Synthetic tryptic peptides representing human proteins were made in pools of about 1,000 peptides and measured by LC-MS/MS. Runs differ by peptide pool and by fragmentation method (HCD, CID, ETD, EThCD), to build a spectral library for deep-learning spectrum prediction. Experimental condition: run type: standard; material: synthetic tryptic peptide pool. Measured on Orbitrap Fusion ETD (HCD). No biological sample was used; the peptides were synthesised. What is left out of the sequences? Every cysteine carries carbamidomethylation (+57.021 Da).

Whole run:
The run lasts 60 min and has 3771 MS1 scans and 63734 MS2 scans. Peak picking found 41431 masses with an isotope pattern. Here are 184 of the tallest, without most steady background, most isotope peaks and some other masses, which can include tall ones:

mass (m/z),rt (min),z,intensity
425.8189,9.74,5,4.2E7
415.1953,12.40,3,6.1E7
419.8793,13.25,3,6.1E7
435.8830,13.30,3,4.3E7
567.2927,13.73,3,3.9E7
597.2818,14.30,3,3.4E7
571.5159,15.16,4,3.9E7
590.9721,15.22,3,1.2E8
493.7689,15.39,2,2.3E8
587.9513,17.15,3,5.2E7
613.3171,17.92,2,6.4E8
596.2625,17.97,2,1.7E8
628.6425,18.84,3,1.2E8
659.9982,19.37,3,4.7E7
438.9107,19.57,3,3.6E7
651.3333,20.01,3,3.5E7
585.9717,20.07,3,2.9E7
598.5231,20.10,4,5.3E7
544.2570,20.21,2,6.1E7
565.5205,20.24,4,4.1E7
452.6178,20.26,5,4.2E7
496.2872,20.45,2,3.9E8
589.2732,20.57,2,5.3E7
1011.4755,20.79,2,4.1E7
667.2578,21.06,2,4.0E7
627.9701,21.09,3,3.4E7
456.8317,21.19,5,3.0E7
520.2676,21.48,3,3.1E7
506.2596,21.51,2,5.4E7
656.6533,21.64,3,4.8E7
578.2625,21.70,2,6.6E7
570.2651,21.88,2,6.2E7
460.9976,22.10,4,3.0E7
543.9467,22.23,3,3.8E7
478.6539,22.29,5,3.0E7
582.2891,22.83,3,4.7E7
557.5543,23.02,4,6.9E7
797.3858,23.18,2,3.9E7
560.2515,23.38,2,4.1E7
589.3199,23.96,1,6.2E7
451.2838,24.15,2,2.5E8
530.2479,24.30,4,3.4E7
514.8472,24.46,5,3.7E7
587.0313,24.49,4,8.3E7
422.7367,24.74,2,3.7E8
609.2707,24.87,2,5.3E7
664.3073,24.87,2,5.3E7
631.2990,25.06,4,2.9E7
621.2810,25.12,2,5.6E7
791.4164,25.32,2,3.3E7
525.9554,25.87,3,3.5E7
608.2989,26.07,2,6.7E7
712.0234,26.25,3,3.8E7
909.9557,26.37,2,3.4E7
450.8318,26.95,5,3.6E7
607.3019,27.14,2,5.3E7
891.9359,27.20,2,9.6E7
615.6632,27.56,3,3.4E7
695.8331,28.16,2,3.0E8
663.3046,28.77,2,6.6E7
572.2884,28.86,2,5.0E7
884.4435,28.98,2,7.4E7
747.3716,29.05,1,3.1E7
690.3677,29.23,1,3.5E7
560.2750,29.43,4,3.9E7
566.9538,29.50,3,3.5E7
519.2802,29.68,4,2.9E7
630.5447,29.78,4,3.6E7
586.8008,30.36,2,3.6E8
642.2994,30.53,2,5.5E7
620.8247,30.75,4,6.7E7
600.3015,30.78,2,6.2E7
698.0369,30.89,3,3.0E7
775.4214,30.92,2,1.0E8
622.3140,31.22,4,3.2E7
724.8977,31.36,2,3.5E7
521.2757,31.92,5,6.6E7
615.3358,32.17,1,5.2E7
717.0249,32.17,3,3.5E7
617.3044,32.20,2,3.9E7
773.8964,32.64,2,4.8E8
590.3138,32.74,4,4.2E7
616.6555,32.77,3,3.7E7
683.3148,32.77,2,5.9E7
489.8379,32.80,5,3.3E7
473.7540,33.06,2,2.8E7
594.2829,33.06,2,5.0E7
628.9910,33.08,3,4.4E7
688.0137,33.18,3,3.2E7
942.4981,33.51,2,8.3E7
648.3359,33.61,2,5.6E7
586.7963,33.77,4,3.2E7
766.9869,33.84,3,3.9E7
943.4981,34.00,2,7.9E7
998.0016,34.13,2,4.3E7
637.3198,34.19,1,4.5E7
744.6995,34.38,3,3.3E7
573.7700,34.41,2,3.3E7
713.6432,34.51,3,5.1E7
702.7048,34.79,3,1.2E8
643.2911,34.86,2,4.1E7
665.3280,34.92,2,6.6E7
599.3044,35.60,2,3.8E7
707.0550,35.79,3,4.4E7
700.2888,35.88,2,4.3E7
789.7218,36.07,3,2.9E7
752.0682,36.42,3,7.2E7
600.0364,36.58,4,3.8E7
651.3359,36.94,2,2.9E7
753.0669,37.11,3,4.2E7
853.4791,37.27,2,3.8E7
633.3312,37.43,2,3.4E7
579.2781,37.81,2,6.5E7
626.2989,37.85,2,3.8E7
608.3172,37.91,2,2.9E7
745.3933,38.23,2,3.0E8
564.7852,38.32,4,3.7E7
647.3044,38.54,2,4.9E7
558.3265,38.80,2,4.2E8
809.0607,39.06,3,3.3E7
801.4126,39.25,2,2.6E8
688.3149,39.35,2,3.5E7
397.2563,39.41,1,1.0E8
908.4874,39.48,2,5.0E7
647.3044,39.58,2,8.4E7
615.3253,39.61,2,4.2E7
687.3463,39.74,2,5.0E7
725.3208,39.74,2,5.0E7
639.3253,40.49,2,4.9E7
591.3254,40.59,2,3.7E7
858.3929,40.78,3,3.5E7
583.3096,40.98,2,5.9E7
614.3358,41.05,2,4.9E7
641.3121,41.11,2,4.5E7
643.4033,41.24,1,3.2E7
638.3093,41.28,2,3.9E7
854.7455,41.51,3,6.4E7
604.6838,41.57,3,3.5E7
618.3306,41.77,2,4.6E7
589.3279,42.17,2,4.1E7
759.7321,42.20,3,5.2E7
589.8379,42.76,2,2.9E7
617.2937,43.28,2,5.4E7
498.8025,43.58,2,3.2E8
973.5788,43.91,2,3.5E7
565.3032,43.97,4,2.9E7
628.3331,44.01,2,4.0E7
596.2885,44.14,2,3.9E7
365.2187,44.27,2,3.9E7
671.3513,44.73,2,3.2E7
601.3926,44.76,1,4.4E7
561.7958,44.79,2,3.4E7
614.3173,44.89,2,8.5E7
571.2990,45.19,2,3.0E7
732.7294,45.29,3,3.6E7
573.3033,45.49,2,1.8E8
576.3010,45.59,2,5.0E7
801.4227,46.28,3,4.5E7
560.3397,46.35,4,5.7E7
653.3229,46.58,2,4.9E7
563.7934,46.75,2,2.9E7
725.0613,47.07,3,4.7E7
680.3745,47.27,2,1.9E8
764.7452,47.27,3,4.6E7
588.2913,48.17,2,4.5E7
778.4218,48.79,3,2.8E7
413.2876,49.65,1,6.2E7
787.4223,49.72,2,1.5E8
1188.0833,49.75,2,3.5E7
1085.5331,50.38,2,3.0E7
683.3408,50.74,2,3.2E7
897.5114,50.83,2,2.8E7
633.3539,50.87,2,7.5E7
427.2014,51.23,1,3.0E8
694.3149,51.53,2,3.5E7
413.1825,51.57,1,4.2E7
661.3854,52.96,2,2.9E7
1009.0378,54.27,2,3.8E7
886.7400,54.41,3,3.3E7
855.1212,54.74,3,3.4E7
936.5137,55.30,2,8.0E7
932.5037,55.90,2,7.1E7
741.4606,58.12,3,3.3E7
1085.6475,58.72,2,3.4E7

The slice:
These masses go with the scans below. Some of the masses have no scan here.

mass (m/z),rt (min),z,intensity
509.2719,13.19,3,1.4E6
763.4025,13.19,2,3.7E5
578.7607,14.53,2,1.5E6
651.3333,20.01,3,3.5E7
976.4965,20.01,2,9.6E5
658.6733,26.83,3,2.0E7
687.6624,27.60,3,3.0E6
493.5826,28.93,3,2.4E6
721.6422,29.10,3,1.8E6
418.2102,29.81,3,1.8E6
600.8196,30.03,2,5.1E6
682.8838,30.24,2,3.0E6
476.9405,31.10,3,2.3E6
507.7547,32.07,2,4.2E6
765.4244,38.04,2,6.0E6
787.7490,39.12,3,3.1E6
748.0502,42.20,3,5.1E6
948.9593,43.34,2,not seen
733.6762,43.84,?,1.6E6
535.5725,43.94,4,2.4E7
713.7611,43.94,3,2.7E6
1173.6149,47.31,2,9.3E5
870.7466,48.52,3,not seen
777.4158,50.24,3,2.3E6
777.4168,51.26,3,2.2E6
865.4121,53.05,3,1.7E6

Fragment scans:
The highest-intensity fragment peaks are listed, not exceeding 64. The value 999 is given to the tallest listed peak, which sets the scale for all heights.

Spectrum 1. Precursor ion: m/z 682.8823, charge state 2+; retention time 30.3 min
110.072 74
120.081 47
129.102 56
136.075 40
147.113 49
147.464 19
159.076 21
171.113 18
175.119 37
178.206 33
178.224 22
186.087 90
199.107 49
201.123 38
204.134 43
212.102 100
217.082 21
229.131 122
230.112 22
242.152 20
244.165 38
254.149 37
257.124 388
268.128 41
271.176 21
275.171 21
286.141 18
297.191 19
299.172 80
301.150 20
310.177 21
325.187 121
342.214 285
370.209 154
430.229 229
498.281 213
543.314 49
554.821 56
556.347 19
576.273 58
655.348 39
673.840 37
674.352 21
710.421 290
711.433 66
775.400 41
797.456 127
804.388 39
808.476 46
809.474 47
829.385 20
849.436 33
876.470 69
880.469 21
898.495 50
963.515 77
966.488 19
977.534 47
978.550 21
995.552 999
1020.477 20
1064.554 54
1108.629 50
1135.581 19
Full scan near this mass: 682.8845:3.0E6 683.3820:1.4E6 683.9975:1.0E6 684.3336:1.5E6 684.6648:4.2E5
Peptide call: AGGALPTSPGPALGAK
Confidence: 0.98
Peak identities: 129.102 (y1-H2O+); 147.113 (y1+); 171.113 (int LG); 186.087 (b3+); 199.107 (int PT); 201.123 (y2-NH3+); 229.131 (a4+); 242.152 (int GAL); 257.124 (b4+); 268.128 (int PTS-H2O); 275.171 (y3+); 286.141 (int PTS); 299.172 (int GGAL); 342.214 (a5+); 370.209 (b5+); 498.281 (y11++); 554.821 (y12++); 556.347 (y6+); 655.348 (b8+); 710.421 (y8+); 711.433 (y8+ isotope); 797.456 (y9+); 898.495 (y10+); 995.552 (y11+); 1108.629 (y12+)

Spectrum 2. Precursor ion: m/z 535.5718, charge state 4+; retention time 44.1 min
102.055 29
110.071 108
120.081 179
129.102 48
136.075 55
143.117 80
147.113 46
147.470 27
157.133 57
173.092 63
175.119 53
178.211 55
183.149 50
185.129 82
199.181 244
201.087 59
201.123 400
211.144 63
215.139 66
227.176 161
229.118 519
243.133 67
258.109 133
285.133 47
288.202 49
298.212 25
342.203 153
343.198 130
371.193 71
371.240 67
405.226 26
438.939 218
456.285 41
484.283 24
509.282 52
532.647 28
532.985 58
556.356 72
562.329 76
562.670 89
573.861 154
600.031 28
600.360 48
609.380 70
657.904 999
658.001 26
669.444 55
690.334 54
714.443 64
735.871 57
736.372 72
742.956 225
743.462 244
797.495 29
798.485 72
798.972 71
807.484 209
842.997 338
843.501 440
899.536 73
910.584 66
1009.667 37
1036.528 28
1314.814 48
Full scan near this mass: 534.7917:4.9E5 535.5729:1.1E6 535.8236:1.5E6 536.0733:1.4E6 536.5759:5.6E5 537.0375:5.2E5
Peptide call: VELLAEGIPAHVIQLGKPVR
Confidence: 0.99
Peak identities: 102.055 (imm. E); 110.071 (imm. H); 157.133 (int LA-CO); 173.092 (int AE-CO); 175.119 (y1+); 183.149 (int IP-CO); 185.129 (int LA); 199.181 (int LL-CO); 201.087 (int AE); 201.123 (a2+); 211.144 (int IP); 215.139 (int EL-CO); 227.176 (int LL); 229.118 (b2+); 243.133 (int EL); 258.109 (int AEG); 298.212 (int LLA); 342.203 (b3+); 371.193 (int LAEG); 371.240 (y3+); 405.226 (int PAHV); 438.939 (y12+++); 556.356 (y5+); 562.329 (y16+++); 562.670 (y16+++ isotope); 573.861 (y10++); 600.031 (y17+++); 600.360 (y17+++ isotope); 609.380 (y11++); 657.904 (y12++); 669.444 (y6+); 714.443 (y13++); 742.956 (y14++); 743.462 (y14++ isotope); 797.495 (y7+); 798.485 (y15-H2O++); 798.972 (y15-NH3++); 807.484 (y15++); 842.997 (y16++); 843.501 (y16++ isotope); 899.536 (y17++); 910.584 (y8+); 1009.667 (y9+); 1314.814 (y12+)

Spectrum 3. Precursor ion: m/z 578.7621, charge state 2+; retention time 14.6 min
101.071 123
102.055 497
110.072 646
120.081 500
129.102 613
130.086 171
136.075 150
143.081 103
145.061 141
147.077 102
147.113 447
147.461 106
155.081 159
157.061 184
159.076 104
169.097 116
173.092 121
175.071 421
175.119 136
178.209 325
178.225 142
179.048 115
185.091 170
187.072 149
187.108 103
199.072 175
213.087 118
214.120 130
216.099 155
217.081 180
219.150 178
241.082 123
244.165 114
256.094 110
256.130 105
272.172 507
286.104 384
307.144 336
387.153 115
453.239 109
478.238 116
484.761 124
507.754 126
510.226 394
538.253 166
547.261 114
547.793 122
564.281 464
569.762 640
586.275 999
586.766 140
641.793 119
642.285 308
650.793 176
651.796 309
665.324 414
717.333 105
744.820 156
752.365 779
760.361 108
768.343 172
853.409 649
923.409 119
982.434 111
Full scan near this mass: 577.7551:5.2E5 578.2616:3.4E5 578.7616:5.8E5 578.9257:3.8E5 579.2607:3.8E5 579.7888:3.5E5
Peptide call: SSETSTGSLCK
Confidence: 0.99
Peak identities: 102.055 (imm. E); 129.102 (y1-H2O+); 130.086 (y1-NH3+); 147.077 (a2+); 147.113 (y1+); 157.061 (b2-H2O+); 175.071 (b2+); 286.104 (b3-H2O+); 307.144 (y2+); 387.153 (b4-H2O+); 564.281 (y5+); 665.324 (y6+); 752.365 (y7+); 853.409 (y8+)

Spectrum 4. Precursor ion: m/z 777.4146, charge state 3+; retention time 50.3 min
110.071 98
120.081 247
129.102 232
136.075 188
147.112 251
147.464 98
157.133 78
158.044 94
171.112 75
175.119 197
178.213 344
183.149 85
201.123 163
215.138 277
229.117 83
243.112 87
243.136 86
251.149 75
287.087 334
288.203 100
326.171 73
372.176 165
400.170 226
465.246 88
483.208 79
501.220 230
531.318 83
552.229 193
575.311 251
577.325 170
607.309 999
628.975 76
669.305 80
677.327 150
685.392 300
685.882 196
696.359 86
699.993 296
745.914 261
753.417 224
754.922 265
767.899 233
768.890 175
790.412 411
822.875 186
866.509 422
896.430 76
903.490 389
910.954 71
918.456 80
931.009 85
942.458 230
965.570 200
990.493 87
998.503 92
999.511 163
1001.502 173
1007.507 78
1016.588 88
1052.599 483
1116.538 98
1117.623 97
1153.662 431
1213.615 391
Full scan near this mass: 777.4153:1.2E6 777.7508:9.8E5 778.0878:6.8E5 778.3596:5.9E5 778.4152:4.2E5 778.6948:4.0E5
Peptide call: HLDVPDIIITPPTPTGMM[+15.9949]LPR
Confidence: 0.55
Next best: HLDVPDIIITPPTPTGM[+15.9949]MLPR (confidence 0.40)
Localization is not certain.
Peak identities, taking the likeliest candidate: 110.071 (imm. H); 175.119 (y1+); 251.149 (b2+); 326.171 (int PDI); 465.246 (b4+); 575.311 (y11-CH4SO++); 607.309 (y11++); 677.327 (b6+); 790.412 (b7+); 903.490 (b8+); 918.456 (y8+); 1001.502 (y9-H2O+); 1016.588 (b9+); 1116.538 (y10+); 1117.623 (b10+); 1213.615 (y11+)

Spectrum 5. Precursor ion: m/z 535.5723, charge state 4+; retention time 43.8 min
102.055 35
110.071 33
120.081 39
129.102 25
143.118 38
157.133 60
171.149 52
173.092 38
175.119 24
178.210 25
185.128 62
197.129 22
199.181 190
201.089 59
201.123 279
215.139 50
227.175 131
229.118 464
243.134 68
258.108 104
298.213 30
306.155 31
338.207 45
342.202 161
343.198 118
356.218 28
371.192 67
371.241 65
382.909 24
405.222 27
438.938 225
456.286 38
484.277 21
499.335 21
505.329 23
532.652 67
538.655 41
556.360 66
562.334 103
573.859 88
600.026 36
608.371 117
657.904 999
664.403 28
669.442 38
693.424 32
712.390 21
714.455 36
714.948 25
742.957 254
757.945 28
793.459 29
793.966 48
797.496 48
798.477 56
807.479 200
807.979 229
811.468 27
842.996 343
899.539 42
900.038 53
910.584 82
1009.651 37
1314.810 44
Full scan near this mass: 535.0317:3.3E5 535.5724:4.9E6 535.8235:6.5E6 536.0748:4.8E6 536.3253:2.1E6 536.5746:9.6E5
Same precursor as scan 2 and at about the same time. Recurring here: that scan's y12++, y12+++, y14++, y15++, y16++, y16+++, y17++ and y17+++.
Peptide call: VELLAEGIPAHVIQLGKPVR
Confidence: 0.99
Peak identities: 102.055 (imm. E); 110.071 (imm. H); 157.133 (int LA-CO); 173.092 (int AE-CO); 175.119 (y1+); 185.128 (int LA); 197.129 (int PV); 199.181 (int LL-CO); 201.089 (int AE); 201.123 (a2+); 215.139 (int EL-CO); 227.175 (int LL); 229.118 (b2+); 243.134 (int EL); 258.108 (int AEG); 298.213 (int LLA); 306.155 (int PAH); 338.207 (int ELL-H2O); 342.202 (b3+); 356.218 (int ELL); 371.192 (int LAEG); 371.241 (y3+); 382.909 (y10+++); 405.222 (int PAHV); 438.938 (y12+++); 499.335 (y4+); 505.329 (y9++); 538.655 (y15+++); 556.360 (y5+); 562.334 (y16+++); 573.859 (y10++); 600.026 (y17+++); 657.904 (y12++); 669.442 (y6+); 712.390 (b7+); 742.957 (y14++); 797.496 (y7+); 798.477 (y15-H2O++); 807.479 (y15++); 807.979 (y15++ isotope); 842.996 (y16++); 899.539 (y17++); 900.038 (y17++ isotope); 910.584 (y8+); 1009.651 (y9+); 1314.810 (y12+)

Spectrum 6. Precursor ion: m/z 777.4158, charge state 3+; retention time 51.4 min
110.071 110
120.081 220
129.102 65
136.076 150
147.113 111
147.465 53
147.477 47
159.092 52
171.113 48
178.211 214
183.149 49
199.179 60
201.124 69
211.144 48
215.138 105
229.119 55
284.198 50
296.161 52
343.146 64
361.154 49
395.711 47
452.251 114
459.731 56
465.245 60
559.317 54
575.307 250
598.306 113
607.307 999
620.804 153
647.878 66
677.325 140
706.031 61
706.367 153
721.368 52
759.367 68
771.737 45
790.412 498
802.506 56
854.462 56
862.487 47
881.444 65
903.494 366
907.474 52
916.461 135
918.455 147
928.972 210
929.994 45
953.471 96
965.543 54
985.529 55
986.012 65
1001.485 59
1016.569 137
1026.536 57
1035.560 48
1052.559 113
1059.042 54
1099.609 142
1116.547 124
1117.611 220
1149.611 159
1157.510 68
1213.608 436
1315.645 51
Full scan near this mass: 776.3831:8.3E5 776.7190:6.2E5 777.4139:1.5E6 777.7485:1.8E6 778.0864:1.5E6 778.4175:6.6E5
Peptide call: HLDVPDIIITPPTPTGMM[+15.9949]LPR
Confidence: 0.50
Next best: HLDVPDIIITPPTPTGM[+15.9949]MLPR (confidence 0.40)
Localization is not certain.
Peak identities, taking the likeliest candidate: 110.071 (imm. H); 183.149 (int LP-CO); 201.124 (int LD-CO); 211.144 (int LP); 215.138 (int IT); 229.119 (int LD); 296.161 (int TPP); 395.711 (b7++); 452.251 (b8++); 459.731 (y8++); 465.245 (b4+); 559.317 (b10++); 575.307 (y11-CH4SO++); 598.306 (y11-H2O++); 607.307 (y11++); 677.325 (b6+); 771.737 (prec-NH3+++); 790.412 (b7+); 854.462 (y8-CH4SO+); 903.494 (b8+); 918.455 (y8+); 1001.485 (y9-H2O+); 1052.559 (y10-CH4SO+); 1099.609 (b10-H2O+); 1116.547 (y10+); 1149.611 (y11-CH4SO+); 1213.608 (y11+)

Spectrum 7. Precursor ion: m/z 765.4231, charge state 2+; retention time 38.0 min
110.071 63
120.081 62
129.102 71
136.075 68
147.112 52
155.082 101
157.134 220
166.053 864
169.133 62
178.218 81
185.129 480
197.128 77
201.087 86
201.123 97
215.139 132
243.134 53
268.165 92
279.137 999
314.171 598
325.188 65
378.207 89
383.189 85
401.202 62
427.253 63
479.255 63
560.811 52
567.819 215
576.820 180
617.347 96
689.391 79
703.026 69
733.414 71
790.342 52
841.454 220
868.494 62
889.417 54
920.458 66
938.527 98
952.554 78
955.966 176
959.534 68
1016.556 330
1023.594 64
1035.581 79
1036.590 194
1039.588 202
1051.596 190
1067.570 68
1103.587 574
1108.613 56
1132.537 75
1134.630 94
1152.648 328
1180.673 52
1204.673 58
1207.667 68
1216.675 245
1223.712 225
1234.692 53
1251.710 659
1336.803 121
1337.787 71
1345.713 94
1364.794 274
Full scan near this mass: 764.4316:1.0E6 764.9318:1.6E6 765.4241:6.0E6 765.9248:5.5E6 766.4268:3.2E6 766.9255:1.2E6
Peptide call: IAELSGNRPLTVIM[+15.9949]
Confidence: 0.99
Peak identities: 157.134 (a2+); 166.053 (y1+); 185.129 (b2+); 201.087 (int AE); 201.123 (int LS); 215.139 (y2-CH4SO+); 243.134 (int EL); 279.137 (y2+); 314.171 (b3+); 378.207 (y3+); 401.202 (int AELS); 427.253 (b4+); 479.255 (y4+); 567.819 (b11-H2O++); 576.820 (b11++); 617.347 (b12-H2O++); 689.391 (y6+); 733.414 (prec-CH4SO++); 841.454 (b8+); 952.554 (y9-CH4SO+); 959.534 (y8+); 1016.556 (y9+); 1023.594 (a10+); 1039.588 (y10-CH4SO+); 1051.596 (b10+); 1103.587 (y10+); 1134.630 (b11-H2O+); 1152.648 (b11+); 1216.675 (y11+); 1223.712 (a12+); 1234.692 (b12-NH3+); 1251.710 (b12+); 1336.803 (a13+); 1337.787 (a13+ isotope); 1345.713 (y12+); 1364.794 (b13+)

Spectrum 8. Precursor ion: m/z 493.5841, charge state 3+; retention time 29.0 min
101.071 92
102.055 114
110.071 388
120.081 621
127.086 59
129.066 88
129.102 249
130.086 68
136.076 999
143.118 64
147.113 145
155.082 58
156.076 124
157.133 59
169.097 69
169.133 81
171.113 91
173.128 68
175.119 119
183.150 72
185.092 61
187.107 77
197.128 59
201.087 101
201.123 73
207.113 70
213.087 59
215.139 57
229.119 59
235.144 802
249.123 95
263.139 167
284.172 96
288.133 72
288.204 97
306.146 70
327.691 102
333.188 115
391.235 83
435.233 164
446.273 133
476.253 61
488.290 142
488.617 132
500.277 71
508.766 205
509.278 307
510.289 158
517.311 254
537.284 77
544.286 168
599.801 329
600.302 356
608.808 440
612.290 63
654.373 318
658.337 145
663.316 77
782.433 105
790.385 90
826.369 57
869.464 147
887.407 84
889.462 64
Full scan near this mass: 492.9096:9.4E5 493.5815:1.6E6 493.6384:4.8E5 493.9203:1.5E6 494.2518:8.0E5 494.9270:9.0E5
Peptide call: YVEAFSQHAITGR
Confidence: 0.99
Peak identities: 101.071 (imm. Q); 102.055 (imm. E); 110.071 (imm. H); 120.081 (imm. F); 136.076 (imm. Y); 175.119 (y1+); 197.128 (int IT-H2O); 201.087 (int EA); 201.123 (int VE-CO); 215.139 (int IT); 229.119 (int VE); 235.144 (a2+); 263.139 (b2+); 288.133 (int AFS-H2O); 306.146 (int AFS); 327.691 (y6++); 333.188 (y3+); 435.233 (y8++); 446.273 (y4+); 500.277 (y5-NH3+); 508.766 (y9++); 517.311 (y5+); 544.286 (y10++); 599.801 (y11-H2O++); 600.302 (y11-NH3++); 608.808 (y11++); 654.373 (y6+); 658.337 (y12++); 782.433 (y7+); 869.464 (y8+)

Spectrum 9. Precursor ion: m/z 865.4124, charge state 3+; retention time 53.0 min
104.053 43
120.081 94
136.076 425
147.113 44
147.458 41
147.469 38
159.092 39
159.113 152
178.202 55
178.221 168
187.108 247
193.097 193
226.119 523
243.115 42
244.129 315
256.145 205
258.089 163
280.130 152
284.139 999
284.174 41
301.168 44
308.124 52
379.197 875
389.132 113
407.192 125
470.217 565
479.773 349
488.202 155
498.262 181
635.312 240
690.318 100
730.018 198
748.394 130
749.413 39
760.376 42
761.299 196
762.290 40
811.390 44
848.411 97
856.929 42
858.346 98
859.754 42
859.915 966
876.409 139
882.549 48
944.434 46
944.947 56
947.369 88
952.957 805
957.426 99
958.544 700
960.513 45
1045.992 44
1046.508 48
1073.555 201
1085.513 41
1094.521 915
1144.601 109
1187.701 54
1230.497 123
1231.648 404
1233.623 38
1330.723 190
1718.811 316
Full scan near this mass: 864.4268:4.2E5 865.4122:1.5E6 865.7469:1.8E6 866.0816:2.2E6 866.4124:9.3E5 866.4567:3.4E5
Peptide call: VSGYPWWPCMVSADPLLHSYTK
Confidence: 0.99
Peak identities: 104.053 (imm. M); 136.076 (imm. Y); 147.113 (y1+); 159.092 (imm. W); 159.113 (a2+); 187.108 (b2+); 226.119 (b3-H2O+); 244.129 (b3+); 256.145 (int PW-CO); 258.089 (int PC); 284.139 (int PW); 308.124 (int SGY); 379.197 (a4+); 389.132 (int PCM); 407.192 (b4+); 470.217 (int PWW); 479.773 (y8++); 488.202 (int PCMV); 498.262 (y4+); 635.312 (y5+); 690.318 (b6+); 748.394 (y6+); 811.390 (y14++); 848.411 (a7+); 858.346 (int PWWPCM); 859.915 (y15++); 876.409 (b7+); 944.434 (y16-NH3++); 944.947 (y16-NH3++ isotope); 952.957 (y16++); 958.544 (y8+); 1045.992 (y17++); 1046.508 (y17++ isotope); 1073.555 (y9+); 1085.513 (y18-H2O++); 1094.521 (y18++); 1144.601 (y10+); 1231.648 (y11+); 1330.723 (y12+); 1718.811 (y15+)

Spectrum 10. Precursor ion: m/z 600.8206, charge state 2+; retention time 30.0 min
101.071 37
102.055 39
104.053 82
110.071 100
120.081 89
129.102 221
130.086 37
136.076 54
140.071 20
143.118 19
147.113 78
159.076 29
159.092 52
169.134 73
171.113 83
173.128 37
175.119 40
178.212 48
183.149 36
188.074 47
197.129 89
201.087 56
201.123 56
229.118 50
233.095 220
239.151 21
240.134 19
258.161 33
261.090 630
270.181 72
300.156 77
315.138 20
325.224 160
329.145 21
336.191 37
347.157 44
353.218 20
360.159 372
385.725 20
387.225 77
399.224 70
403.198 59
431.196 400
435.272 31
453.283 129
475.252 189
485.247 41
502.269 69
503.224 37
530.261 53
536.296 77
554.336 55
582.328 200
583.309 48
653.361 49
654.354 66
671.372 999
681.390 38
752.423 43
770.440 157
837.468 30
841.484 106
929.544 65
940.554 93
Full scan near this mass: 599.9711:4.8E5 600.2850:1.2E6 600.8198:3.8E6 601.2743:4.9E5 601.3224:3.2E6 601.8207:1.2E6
Peptide call: MEVAVPVKQEA
Confidence: 0.99
Peak identities: 101.071 (imm. Q); 102.055 (imm. E); 104.053 (imm. M); 143.118 (int VA-CO); 169.134 (int VP-CO); 171.113 (int VA); 197.129 (int VP); 201.087 (y2-H2O+); 201.123 (int EV-CO); 229.118 (int EV); 233.095 (a2+); 261.090 (b2+); 270.181 (int VAV); 300.156 (int EVA); 325.224 (int PVK); 329.145 (y3-H2O+); 336.191 (y6++); 347.157 (y3+); 360.159 (b3+); 385.725 (y7++); 399.224 (int EVAV); 403.198 (a4+); 431.196 (b4+); 453.283 (int PVKQ); 475.252 (y4+); 502.269 (a5+); 530.261 (b5+); 582.328 (int PVKQE); 653.361 (y6-H2O+); 671.372 (y6+); 770.440 (y7+); 841.484 (y8+); 940.554 (y9+)

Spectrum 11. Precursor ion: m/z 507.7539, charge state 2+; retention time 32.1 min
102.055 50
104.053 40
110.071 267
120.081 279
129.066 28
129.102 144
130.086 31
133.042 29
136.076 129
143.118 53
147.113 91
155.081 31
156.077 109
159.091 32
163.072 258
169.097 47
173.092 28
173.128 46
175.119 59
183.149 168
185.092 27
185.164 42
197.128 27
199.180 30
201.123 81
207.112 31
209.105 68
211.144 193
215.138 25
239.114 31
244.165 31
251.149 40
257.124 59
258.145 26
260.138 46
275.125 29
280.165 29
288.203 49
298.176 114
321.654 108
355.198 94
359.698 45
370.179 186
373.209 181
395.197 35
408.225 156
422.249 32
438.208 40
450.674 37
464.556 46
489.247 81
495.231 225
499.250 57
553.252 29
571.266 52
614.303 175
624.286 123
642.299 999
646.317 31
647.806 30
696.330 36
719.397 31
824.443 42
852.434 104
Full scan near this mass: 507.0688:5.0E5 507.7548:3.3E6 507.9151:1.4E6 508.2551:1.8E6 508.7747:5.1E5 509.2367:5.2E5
Peptide call: HASAAGFPLSG
Confidence: 0.99
Peak identities: 110.071 (imm. H); 120.081 (imm. F); 129.066 (int AG); 163.072 (y2+); 173.128 (int LS-CO); 183.149 (int PL-CO); 201.123 (int LS); 209.105 (b2+); 211.144 (int PL); 239.114 (b6-H2O++); 258.145 (y3-H2O+); 280.165 (int PLS-H2O); 298.176 (int PLS); 321.654 (b7++); 355.198 (y4-H2O+); 370.179 (b8++); 373.209 (y4+); 438.208 (b5+); 495.231 (b6+); 614.303 (a7+); 624.286 (b7-H2O+); 642.299 (b7+); 824.443 (a9+); 852.434 (b9+)

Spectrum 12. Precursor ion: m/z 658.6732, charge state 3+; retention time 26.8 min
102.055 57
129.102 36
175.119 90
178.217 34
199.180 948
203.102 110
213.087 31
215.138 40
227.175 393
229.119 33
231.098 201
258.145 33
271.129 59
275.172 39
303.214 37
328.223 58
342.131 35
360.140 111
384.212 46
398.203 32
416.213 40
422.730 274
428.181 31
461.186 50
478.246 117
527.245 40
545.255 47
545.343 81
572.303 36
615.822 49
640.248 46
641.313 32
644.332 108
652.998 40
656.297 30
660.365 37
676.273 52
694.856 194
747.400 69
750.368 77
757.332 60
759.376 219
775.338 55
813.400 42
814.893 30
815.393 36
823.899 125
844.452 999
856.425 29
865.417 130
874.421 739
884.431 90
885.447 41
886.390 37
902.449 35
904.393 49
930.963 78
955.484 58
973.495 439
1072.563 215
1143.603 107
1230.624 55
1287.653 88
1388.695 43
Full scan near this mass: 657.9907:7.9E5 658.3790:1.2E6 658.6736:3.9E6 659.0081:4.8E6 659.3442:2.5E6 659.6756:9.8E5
Peptide call: IITEETGSAVEPSDEIKR
Confidence: 0.99
Peak identities: 102.055 (imm. E); 175.119 (y1+); 199.180 (a2+); 203.102 (int TE-CO); 213.087 (int TE-H2O); 215.138 (int IT); 227.175 (b2+); 229.119 (int VE); 231.098 (int TE); 258.145 (int SAV); 303.214 (y2+); 328.223 (b3+); 342.131 (int TEE-H2O); 360.140 (int TEE); 422.730 (y7++); 461.186 (int TEET); 478.246 (y8-H2O++); 545.343 (y4+); 572.303 (y10++); 615.822 (y11++); 644.332 (y12++); 652.998 (prec-NH3+++); 660.365 (y5+); 694.856 (y13++); 747.400 (y6+); 750.368 (y14-H2O++); 759.376 (y14++); 813.400 (b8-H2O+); 814.893 (y15-H2O++); 815.393 (y15-H2O++ isotope); 823.899 (y15++); 844.452 (y7+); 865.417 (y16-H2O++); 874.421 (y16++); 884.431 (b9-H2O+); 885.447 (b9-H2O+ isotope); 902.449 (b9+); 930.963 (y17++); 955.484 (y8-H2O+); 973.495 (y8+); 1072.563 (y9+); 1143.603 (y10+); 1230.624 (y11+); 1287.653 (y12+); 1388.695 (y13+)

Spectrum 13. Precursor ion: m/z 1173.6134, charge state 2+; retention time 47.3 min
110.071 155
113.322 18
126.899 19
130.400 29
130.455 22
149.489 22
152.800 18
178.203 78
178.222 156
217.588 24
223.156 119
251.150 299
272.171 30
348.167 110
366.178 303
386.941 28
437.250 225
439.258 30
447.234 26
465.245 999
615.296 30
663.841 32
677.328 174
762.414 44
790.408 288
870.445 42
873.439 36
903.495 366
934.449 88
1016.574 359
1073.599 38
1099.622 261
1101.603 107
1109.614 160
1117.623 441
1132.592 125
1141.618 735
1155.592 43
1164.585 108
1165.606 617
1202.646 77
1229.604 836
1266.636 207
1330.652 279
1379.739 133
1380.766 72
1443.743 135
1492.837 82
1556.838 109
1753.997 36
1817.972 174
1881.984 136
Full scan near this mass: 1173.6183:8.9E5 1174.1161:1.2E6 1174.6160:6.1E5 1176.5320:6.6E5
Peptide call: HLDVPDIIITPPTPTGM[+15.9949]M[+15.9949]LPR
Confidence: 0.99
Peak identities: 110.071 (imm. H); 223.156 (a2+); 251.150 (b2+); 272.171 (y2+); 348.167 (b3-H2O+); 366.178 (b3+); 437.250 (a4+); 439.258 (int PDII); 447.234 (b4-H2O+); 465.245 (b4+); 677.328 (b6+); 762.414 (a7+); 790.408 (b7+); 870.445 (y8-CH4SO+); 903.495 (b8+); 934.449 (y8+); 1016.574 (b9+); 1099.622 (b10-H2O+); 1117.623 (b10+); 1141.618 (prec-CH4SO++); 1165.606 (y11-CH4SO+); 1229.604 (y11+); 1266.636 (y12-CH4SO+); 1330.652 (y12+); 1379.739 (y13-CH4SO+); 1443.743 (y13+); 1492.837 (y14-CH4SO+); 1556.838 (y14+); 1817.972 (y17-CH4SO+); 1881.984 (y17+)

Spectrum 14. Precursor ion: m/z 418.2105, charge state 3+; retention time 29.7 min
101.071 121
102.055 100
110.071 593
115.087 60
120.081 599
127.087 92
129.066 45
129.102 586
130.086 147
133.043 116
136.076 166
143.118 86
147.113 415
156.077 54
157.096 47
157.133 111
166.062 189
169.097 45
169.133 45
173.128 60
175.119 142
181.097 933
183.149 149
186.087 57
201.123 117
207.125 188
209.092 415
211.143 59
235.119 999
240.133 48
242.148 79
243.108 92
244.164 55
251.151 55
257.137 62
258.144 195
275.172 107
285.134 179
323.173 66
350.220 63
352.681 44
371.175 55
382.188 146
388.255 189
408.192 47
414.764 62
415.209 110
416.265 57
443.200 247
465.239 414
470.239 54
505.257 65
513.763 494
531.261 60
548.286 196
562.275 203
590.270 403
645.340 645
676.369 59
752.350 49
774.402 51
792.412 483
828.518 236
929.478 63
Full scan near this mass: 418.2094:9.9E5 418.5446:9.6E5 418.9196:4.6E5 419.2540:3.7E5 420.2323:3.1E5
Peptide call: EPPHFPCLQK
Confidence: 0.99
Peak identities: 101.071 (imm. Q); 102.055 (a1+); 110.071 (imm. H); 120.081 (imm. F); 129.102 (y1-H2O+); 130.086 (y1-NH3+); 133.043 (imm. C(cam)); 147.113 (y1+); 207.125 (int PH-CO); 209.092 (b2-H2O+); 235.119 (int PH); 242.148 (int LQ); 257.137 (int HF-CO); 258.144 (y2-NH3+); 275.172 (y2+); 285.134 (int HF); 323.173 (y5++); 371.175 (int PCL); 382.188 (int PHF); 388.255 (y3+); 443.200 (b4-H2O+); 465.239 (y7++); 513.763 (y8++); 531.261 (y4-NH3+); 548.286 (y4+); 590.270 (b5-H2O+); 645.340 (y5+); 752.350 (int PHFPCL); 792.412 (y6+)

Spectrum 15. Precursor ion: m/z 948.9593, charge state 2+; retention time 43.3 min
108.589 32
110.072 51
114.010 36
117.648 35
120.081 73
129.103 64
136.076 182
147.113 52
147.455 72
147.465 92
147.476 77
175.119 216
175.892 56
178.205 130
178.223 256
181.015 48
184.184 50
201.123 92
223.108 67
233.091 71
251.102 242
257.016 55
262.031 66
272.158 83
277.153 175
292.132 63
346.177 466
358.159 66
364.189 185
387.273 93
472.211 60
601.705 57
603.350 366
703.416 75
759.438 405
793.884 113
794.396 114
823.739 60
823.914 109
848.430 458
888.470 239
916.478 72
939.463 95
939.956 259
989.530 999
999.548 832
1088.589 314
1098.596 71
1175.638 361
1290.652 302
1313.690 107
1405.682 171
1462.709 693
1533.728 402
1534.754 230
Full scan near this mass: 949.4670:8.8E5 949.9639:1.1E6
Peptide call: YSIAGDDSVTEGVTDLVR
Confidence: 0.90
Peak identities: 136.076 (imm. Y); 175.119 (y1+); 201.123 (int SI); 223.108 (a2+); 233.091 (b2-H2O+); 251.102 (b2+); 272.158 (int SIA); 346.177 (b3-H2O+); 364.189 (b3+); 387.273 (y3+); 603.350 (y5+); 759.438 (y7+); 823.914 (y16++); 888.470 (y8+); 939.956 (prec-H2O++); 989.530 (y9+); 1088.589 (y10+); 1175.638 (y11+); 1290.652 (y12+); 1405.682 (y13+); 1462.709 (y14+); 1533.728 (y15+); 1534.754 (y15+ isotope)

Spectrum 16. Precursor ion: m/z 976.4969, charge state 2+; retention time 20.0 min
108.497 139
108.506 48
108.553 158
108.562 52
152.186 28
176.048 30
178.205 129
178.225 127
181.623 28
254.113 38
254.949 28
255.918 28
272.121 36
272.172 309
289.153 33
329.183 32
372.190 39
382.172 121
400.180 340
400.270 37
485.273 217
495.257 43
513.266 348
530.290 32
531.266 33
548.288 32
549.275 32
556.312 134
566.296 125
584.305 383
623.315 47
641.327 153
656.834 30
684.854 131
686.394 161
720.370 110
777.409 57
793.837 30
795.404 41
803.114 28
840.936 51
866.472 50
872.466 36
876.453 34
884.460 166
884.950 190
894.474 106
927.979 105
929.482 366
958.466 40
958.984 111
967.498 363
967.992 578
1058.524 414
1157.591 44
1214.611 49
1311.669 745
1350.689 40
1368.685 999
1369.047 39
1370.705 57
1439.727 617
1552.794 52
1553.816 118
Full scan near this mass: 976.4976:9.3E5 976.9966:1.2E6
Peptide call: PSSQLAGPGVEGGEGTQKPR
Confidence: 0.99
Peak identities: 254.113 (b3-H2O+); 272.121 (b3+); 272.172 (y2+); 329.183 (int SQL); 372.190 (a4+); 382.172 (b4-H2O+); 400.180 (b4+); 400.270 (y3+); 485.273 (a5+); 495.257 (b5-H2O+); 513.266 (b5+); 556.312 (a6+); 566.296 (b6-H2O+); 584.305 (b6+); 623.315 (b7-H2O+); 641.327 (b7+); 684.854 (y14++); 686.394 (y6+); 720.370 (y15++); 777.409 (b9-H2O+); 795.404 (b9+); 866.472 (a10+); 872.466 (y8+); 876.453 (b10-H2O+); 884.460 (y18++); 884.950 (y18++ isotope); 894.474 (b10+); 927.979 (y19++); 929.482 (y9+); 967.498 (prec-H2O++); 967.992 (prec-NH3++); 1058.524 (y10+); 1157.591 (y11+); 1214.611 (y12+); 1311.669 (y13+); 1350.689 (y14-H2O+); 1368.685 (y14+); 1439.727 (y15+); 1552.794 (y16+)

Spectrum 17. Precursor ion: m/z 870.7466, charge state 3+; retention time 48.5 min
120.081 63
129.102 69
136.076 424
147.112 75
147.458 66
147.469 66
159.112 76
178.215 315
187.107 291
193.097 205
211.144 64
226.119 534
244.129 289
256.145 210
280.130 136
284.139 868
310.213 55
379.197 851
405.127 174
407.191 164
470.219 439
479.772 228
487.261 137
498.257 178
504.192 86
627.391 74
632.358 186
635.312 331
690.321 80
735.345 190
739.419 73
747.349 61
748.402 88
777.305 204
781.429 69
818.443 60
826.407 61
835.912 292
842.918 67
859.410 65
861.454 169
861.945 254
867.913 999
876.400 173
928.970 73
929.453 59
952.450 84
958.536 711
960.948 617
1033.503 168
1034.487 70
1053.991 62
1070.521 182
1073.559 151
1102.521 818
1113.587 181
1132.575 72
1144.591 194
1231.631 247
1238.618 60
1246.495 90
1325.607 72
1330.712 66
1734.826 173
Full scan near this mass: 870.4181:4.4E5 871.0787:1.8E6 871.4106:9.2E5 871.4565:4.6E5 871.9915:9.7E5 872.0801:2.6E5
Against scan 9, the neutral mass is about 16.00 Da heavier. Recurring here: scan 9's y5+, y6+, y8+, y8++, y9+, y10+, y11+ and y12+. Moved by the same mass, divided by the ion's charge: scan 9's y15+ to 1734.826, y15++ to 867.913, y16++ to 960.948, y17++ to 1053.991, y18++ to 1102.521.
Peptide call: VSGYPWWPCM[+15.9949]VSADPLLHSYTK
Confidence: 0.99
Peak identities: 129.102 (y1-H2O+); 136.076 (imm. Y); 147.112 (y1+); 159.112 (a2+); 187.107 (b2+); 211.144 (int PL); 226.119 (b3-H2O+); 244.129 (b3+); 256.145 (int PW-CO); 284.139 (int PW); 379.197 (a4+); 405.127 (int PCM[+15.9949]); 407.191 (b4+); 470.219 (int PWW); 479.772 (y8++); 498.257 (y4+); 504.192 (int PCM[+15.9949]V); 635.312 (y5+); 690.321 (b6+); 748.402 (y6+); 835.912 (y15-CH4SO++); 859.410 (y15-NH3++); 867.913 (y15++); 876.400 (b7+); 952.450 (y16-NH3++); 958.536 (y8+); 960.948 (y16++); 1053.991 (y17++); 1070.521 (y18-CH4SO++); 1073.559 (y9+); 1102.521 (y18++); 1144.591 (y10+); 1231.631 (y11+); 1330.712 (y12+); 1734.826 (y15+)

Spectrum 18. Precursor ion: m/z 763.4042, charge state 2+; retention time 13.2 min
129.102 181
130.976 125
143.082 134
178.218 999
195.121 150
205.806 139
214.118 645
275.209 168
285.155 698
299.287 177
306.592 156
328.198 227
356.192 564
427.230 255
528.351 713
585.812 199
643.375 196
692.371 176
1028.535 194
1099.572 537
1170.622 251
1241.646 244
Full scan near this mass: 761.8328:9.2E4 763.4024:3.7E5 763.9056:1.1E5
Peptide call: AAAAAAADISARKMAH
Confidence: 0.85
Peak identities: 143.082 (b2+); 214.118 (b3+); 285.155 (b4+); 328.198 (a5+); 356.192 (b5+); 427.230 (b6+); 585.812 (y11++); 692.371 (y14++); 1028.535 (y9+); 1099.572 (y10+); 1170.622 (y11+); 1241.646 (y12+)

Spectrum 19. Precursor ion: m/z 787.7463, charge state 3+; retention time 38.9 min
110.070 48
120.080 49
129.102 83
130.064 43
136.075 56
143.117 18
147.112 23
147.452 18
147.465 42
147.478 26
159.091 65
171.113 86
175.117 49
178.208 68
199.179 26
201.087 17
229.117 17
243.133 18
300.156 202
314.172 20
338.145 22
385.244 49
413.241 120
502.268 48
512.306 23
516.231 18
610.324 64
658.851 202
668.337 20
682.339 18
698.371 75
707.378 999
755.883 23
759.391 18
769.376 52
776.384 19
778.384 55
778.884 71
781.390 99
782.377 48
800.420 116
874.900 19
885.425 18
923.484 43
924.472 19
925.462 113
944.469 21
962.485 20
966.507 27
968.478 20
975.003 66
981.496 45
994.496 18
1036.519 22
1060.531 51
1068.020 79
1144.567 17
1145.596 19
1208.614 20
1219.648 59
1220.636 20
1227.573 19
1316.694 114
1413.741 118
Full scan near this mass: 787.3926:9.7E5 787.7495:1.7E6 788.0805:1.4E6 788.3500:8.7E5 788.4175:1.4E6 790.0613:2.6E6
Peptide call: VAEIVYSWPPPQATQAGGFKSK
Confidence: 0.99
Peak identities: 120.080 (imm. F); 129.102 (y1-H2O+); 136.075 (imm. Y); 143.117 (a2+); 147.112 (y1+); 159.091 (imm. W); 171.113 (b2+); 201.087 (int AE); 243.133 (int EI); 300.156 (b3+); 314.172 (int AEI); 385.244 (a4+); 413.241 (b4+); 512.306 (b5+); 610.324 (y12++); 658.851 (y13++); 698.371 (y14-H2O++); 707.378 (y14++); 800.420 (y15++); 923.484 (y9+); 924.472 (y9+ isotope); 925.462 (y17++); 975.003 (y18++); 1219.648 (y12+); 1220.636 (y12+ isotope); 1316.694 (y13+); 1413.741 (y14+)

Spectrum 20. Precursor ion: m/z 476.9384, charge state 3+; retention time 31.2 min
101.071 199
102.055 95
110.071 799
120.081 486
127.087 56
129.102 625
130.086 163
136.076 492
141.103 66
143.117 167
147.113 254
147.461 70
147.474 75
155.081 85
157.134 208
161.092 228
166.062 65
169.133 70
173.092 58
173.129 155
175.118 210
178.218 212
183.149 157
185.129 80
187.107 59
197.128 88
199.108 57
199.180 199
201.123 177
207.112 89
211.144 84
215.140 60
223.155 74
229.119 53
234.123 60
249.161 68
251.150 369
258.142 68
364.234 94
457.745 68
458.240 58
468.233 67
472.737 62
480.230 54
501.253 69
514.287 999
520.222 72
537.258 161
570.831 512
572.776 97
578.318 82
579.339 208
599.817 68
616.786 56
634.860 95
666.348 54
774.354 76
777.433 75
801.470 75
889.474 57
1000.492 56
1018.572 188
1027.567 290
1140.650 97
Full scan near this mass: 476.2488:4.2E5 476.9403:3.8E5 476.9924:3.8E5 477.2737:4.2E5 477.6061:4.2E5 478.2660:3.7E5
Peptide call: IHLRPPSPEIQAA
Confidence: 0.99
Peak identities: 101.071 (imm. Q); 102.055 (imm. E); 110.071 (imm. H); 161.092 (y2+); 223.155 (a2+); 251.150 (b2+); 364.234 (b3+); 514.287 (b9++); 570.831 (b10++); 634.860 (b11++); 801.470 (b7+); 1027.567 (b9+); 1140.650 (b10+)

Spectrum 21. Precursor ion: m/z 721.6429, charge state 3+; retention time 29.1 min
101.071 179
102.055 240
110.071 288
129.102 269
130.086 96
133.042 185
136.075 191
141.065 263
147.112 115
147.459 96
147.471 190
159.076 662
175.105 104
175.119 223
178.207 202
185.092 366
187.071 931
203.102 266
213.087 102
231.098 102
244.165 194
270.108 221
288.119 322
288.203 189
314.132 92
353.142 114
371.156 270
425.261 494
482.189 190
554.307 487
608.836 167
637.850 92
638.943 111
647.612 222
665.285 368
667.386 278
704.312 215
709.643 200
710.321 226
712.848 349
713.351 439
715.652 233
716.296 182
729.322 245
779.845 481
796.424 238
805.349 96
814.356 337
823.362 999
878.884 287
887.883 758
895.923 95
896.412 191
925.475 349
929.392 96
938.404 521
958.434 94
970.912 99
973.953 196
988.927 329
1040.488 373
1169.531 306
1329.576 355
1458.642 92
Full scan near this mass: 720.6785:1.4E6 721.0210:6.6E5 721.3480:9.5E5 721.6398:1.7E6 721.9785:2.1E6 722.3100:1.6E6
Peptide call: GETTESTQCEDEELEHLR
Confidence: 0.99
Peak identities: 101.071 (imm. Q); 102.055 (imm. E); 110.071 (imm. H); 133.042 (imm. C(cam)); 159.076 (a2+); 175.105 (int TT-CO); 175.119 (y1+); 185.092 (int TT-H2O); 187.071 (b2+); 203.102 (int TT); 213.087 (int ET-H2O); 231.098 (int ET); 270.108 (b3-H2O+); 288.119 (b3+); 288.203 (y2+); 371.156 (b4-H2O+); 425.261 (y3+); 554.307 (y4+); 665.285 (y10++); 667.386 (y5+); 729.322 (y11++); 779.845 (y12++); 796.424 (y6+); 814.356 (y13-H2O++); 823.362 (y13++); 878.884 (y14-H2O++); 887.883 (y14++); 925.475 (y7+); 938.404 (y15++); 988.927 (y16++); 1040.488 (y8+); 1169.531 (y9+); 1329.576 (y10+)

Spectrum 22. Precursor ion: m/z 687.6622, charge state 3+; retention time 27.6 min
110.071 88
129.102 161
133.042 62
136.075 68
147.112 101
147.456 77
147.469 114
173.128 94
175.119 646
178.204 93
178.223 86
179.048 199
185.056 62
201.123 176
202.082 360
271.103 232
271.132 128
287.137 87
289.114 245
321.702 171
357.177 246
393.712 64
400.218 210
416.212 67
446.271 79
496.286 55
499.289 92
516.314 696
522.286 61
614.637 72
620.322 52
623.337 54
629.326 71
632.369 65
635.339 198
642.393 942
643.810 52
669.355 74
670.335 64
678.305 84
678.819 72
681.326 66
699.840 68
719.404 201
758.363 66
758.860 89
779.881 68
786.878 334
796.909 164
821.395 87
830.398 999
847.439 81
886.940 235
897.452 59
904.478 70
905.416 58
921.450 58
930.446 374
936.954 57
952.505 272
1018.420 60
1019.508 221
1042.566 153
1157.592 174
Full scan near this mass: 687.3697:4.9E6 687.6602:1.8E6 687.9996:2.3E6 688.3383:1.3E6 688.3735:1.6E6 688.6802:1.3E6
Peptide call: SNSLSGTQEDGLDDPRLEK
Confidence: 0.99
Peak identities: 129.102 (y1-H2O+); 147.112 (y1+); 173.128 (int SL-CO); 185.056 (b2-NH3+); 201.123 (int SL); 202.082 (b2+); 271.103 (b3-H2O+); 287.137 (int GTQ); 289.114 (b3+); 321.702 (y5++); 496.286 (int PRLE); 642.393 (y5+); 643.810 (y11++); 758.363 (y13++); 758.860 (y13++ isotope); 786.878 (y14++); 821.395 (y15-H2O++); 830.398 (y15++); 886.940 (y16++); 921.450 (y17-H2O++); 930.446 (y17++); 1042.566 (y9+); 1157.592 (y10+)

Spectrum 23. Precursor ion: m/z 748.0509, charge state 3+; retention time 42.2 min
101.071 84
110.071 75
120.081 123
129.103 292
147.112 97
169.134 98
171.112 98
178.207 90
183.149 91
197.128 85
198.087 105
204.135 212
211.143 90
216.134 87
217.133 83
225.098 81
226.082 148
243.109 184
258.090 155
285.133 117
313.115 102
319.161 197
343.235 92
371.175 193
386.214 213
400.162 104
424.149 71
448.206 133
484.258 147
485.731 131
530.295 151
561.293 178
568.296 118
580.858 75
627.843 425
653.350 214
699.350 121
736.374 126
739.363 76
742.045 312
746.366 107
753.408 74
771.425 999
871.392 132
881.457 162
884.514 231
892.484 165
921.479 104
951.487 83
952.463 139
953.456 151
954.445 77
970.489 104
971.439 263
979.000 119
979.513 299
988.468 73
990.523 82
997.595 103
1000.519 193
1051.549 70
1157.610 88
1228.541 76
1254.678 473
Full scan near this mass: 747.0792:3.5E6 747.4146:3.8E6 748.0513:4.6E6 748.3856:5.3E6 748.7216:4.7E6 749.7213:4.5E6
Peptide call: QNSEGSASKVPCILPIIEN[+0.9840]GK
Confidence: 0.99
Peak identities: 101.071 (a1+); 129.103 (y1-H2O+); 147.112 (y1+); 169.134 (int VP-CO); 183.149 (int LP-CO); 197.128 (int VP); 204.135 (y2+); 211.143 (int LP); 216.134 (int SK); 225.098 (b2-H2O+); 226.082 (b2-NH3+); 243.109 (b2+); 258.090 (int PC); 313.115 (b3-NH3+); 319.161 (y3+); 371.175 (int PCI); 386.214 (y7++); 448.206 (y4+); 484.258 (int PCIL); 485.731 (b10-H2O++); 561.293 (y5+); 568.296 (int PIIEN[+0.9840]); 627.843 (y11++); 736.374 (b14++); 742.045 (prec-H2O+++); 753.408 (y7-H2O+); 771.425 (y7+); 871.392 (b9-H2O+); 884.514 (y8+); 892.484 (y17++); 971.439 (b10-NH3+); 988.468 (b10+); 997.595 (y9+); 1000.519 (y19++); 1157.610 (y10+); 1228.541 (b12-NH3+); 1254.678 (y11+)

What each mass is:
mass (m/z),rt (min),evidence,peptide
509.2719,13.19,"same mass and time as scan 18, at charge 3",AAAAAAADISARKMAH
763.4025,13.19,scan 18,AAAAAAADISARKMAH
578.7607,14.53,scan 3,SSETSTGSLCK
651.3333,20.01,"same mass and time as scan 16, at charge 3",PSSQLAGPGVEGGEGTQKPR
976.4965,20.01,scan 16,PSSQLAGPGVEGGEGTQKPR
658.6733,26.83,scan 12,IITEETGSAVEPSDEIKR
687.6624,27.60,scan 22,SNSLSGTQEDGLDDPRLEK
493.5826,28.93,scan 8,YVEAFSQHAITGR
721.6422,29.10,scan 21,GETTESTQCEDEELEHLR
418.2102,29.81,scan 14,EPPHFPCLQK
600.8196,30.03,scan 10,MEVAVPVKQEA
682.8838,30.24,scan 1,AGGALPTSPGPALGAK
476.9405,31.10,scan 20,IHLRPPSPEIQAA
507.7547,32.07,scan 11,HASAAGFPLSG
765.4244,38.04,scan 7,IAELSGNRPLTVIM[+15.9949]
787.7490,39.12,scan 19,VAEIVYSWPPPQATQAGGFKSK
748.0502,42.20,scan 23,QNSEGSASKVPCILPIIEN[+0.9840]GK
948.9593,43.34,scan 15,YSIAGDDSVTEGVTDLVR
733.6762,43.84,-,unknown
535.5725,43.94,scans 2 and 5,VELLAEGIPAHVIQLGKPVR
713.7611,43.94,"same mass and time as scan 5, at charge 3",VELLAEGIPAHVIQLGKPVR
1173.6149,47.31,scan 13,HLDVPDIIITPPTPTGM[+15.9949]M[+15.9949]LPR
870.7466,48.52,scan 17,VSGYPWWPCM[+15.9949]VSADPLLHSYTK
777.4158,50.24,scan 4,HLDVPDIIITPPTPTGMM[+15.9949]LPR (site uncertain)
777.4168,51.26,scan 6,HLDVPDIIITPPTPTGMM[+15.9949]LPR (site uncertain)
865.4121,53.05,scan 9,VSGYPWWPCMVSADPLLHSYTK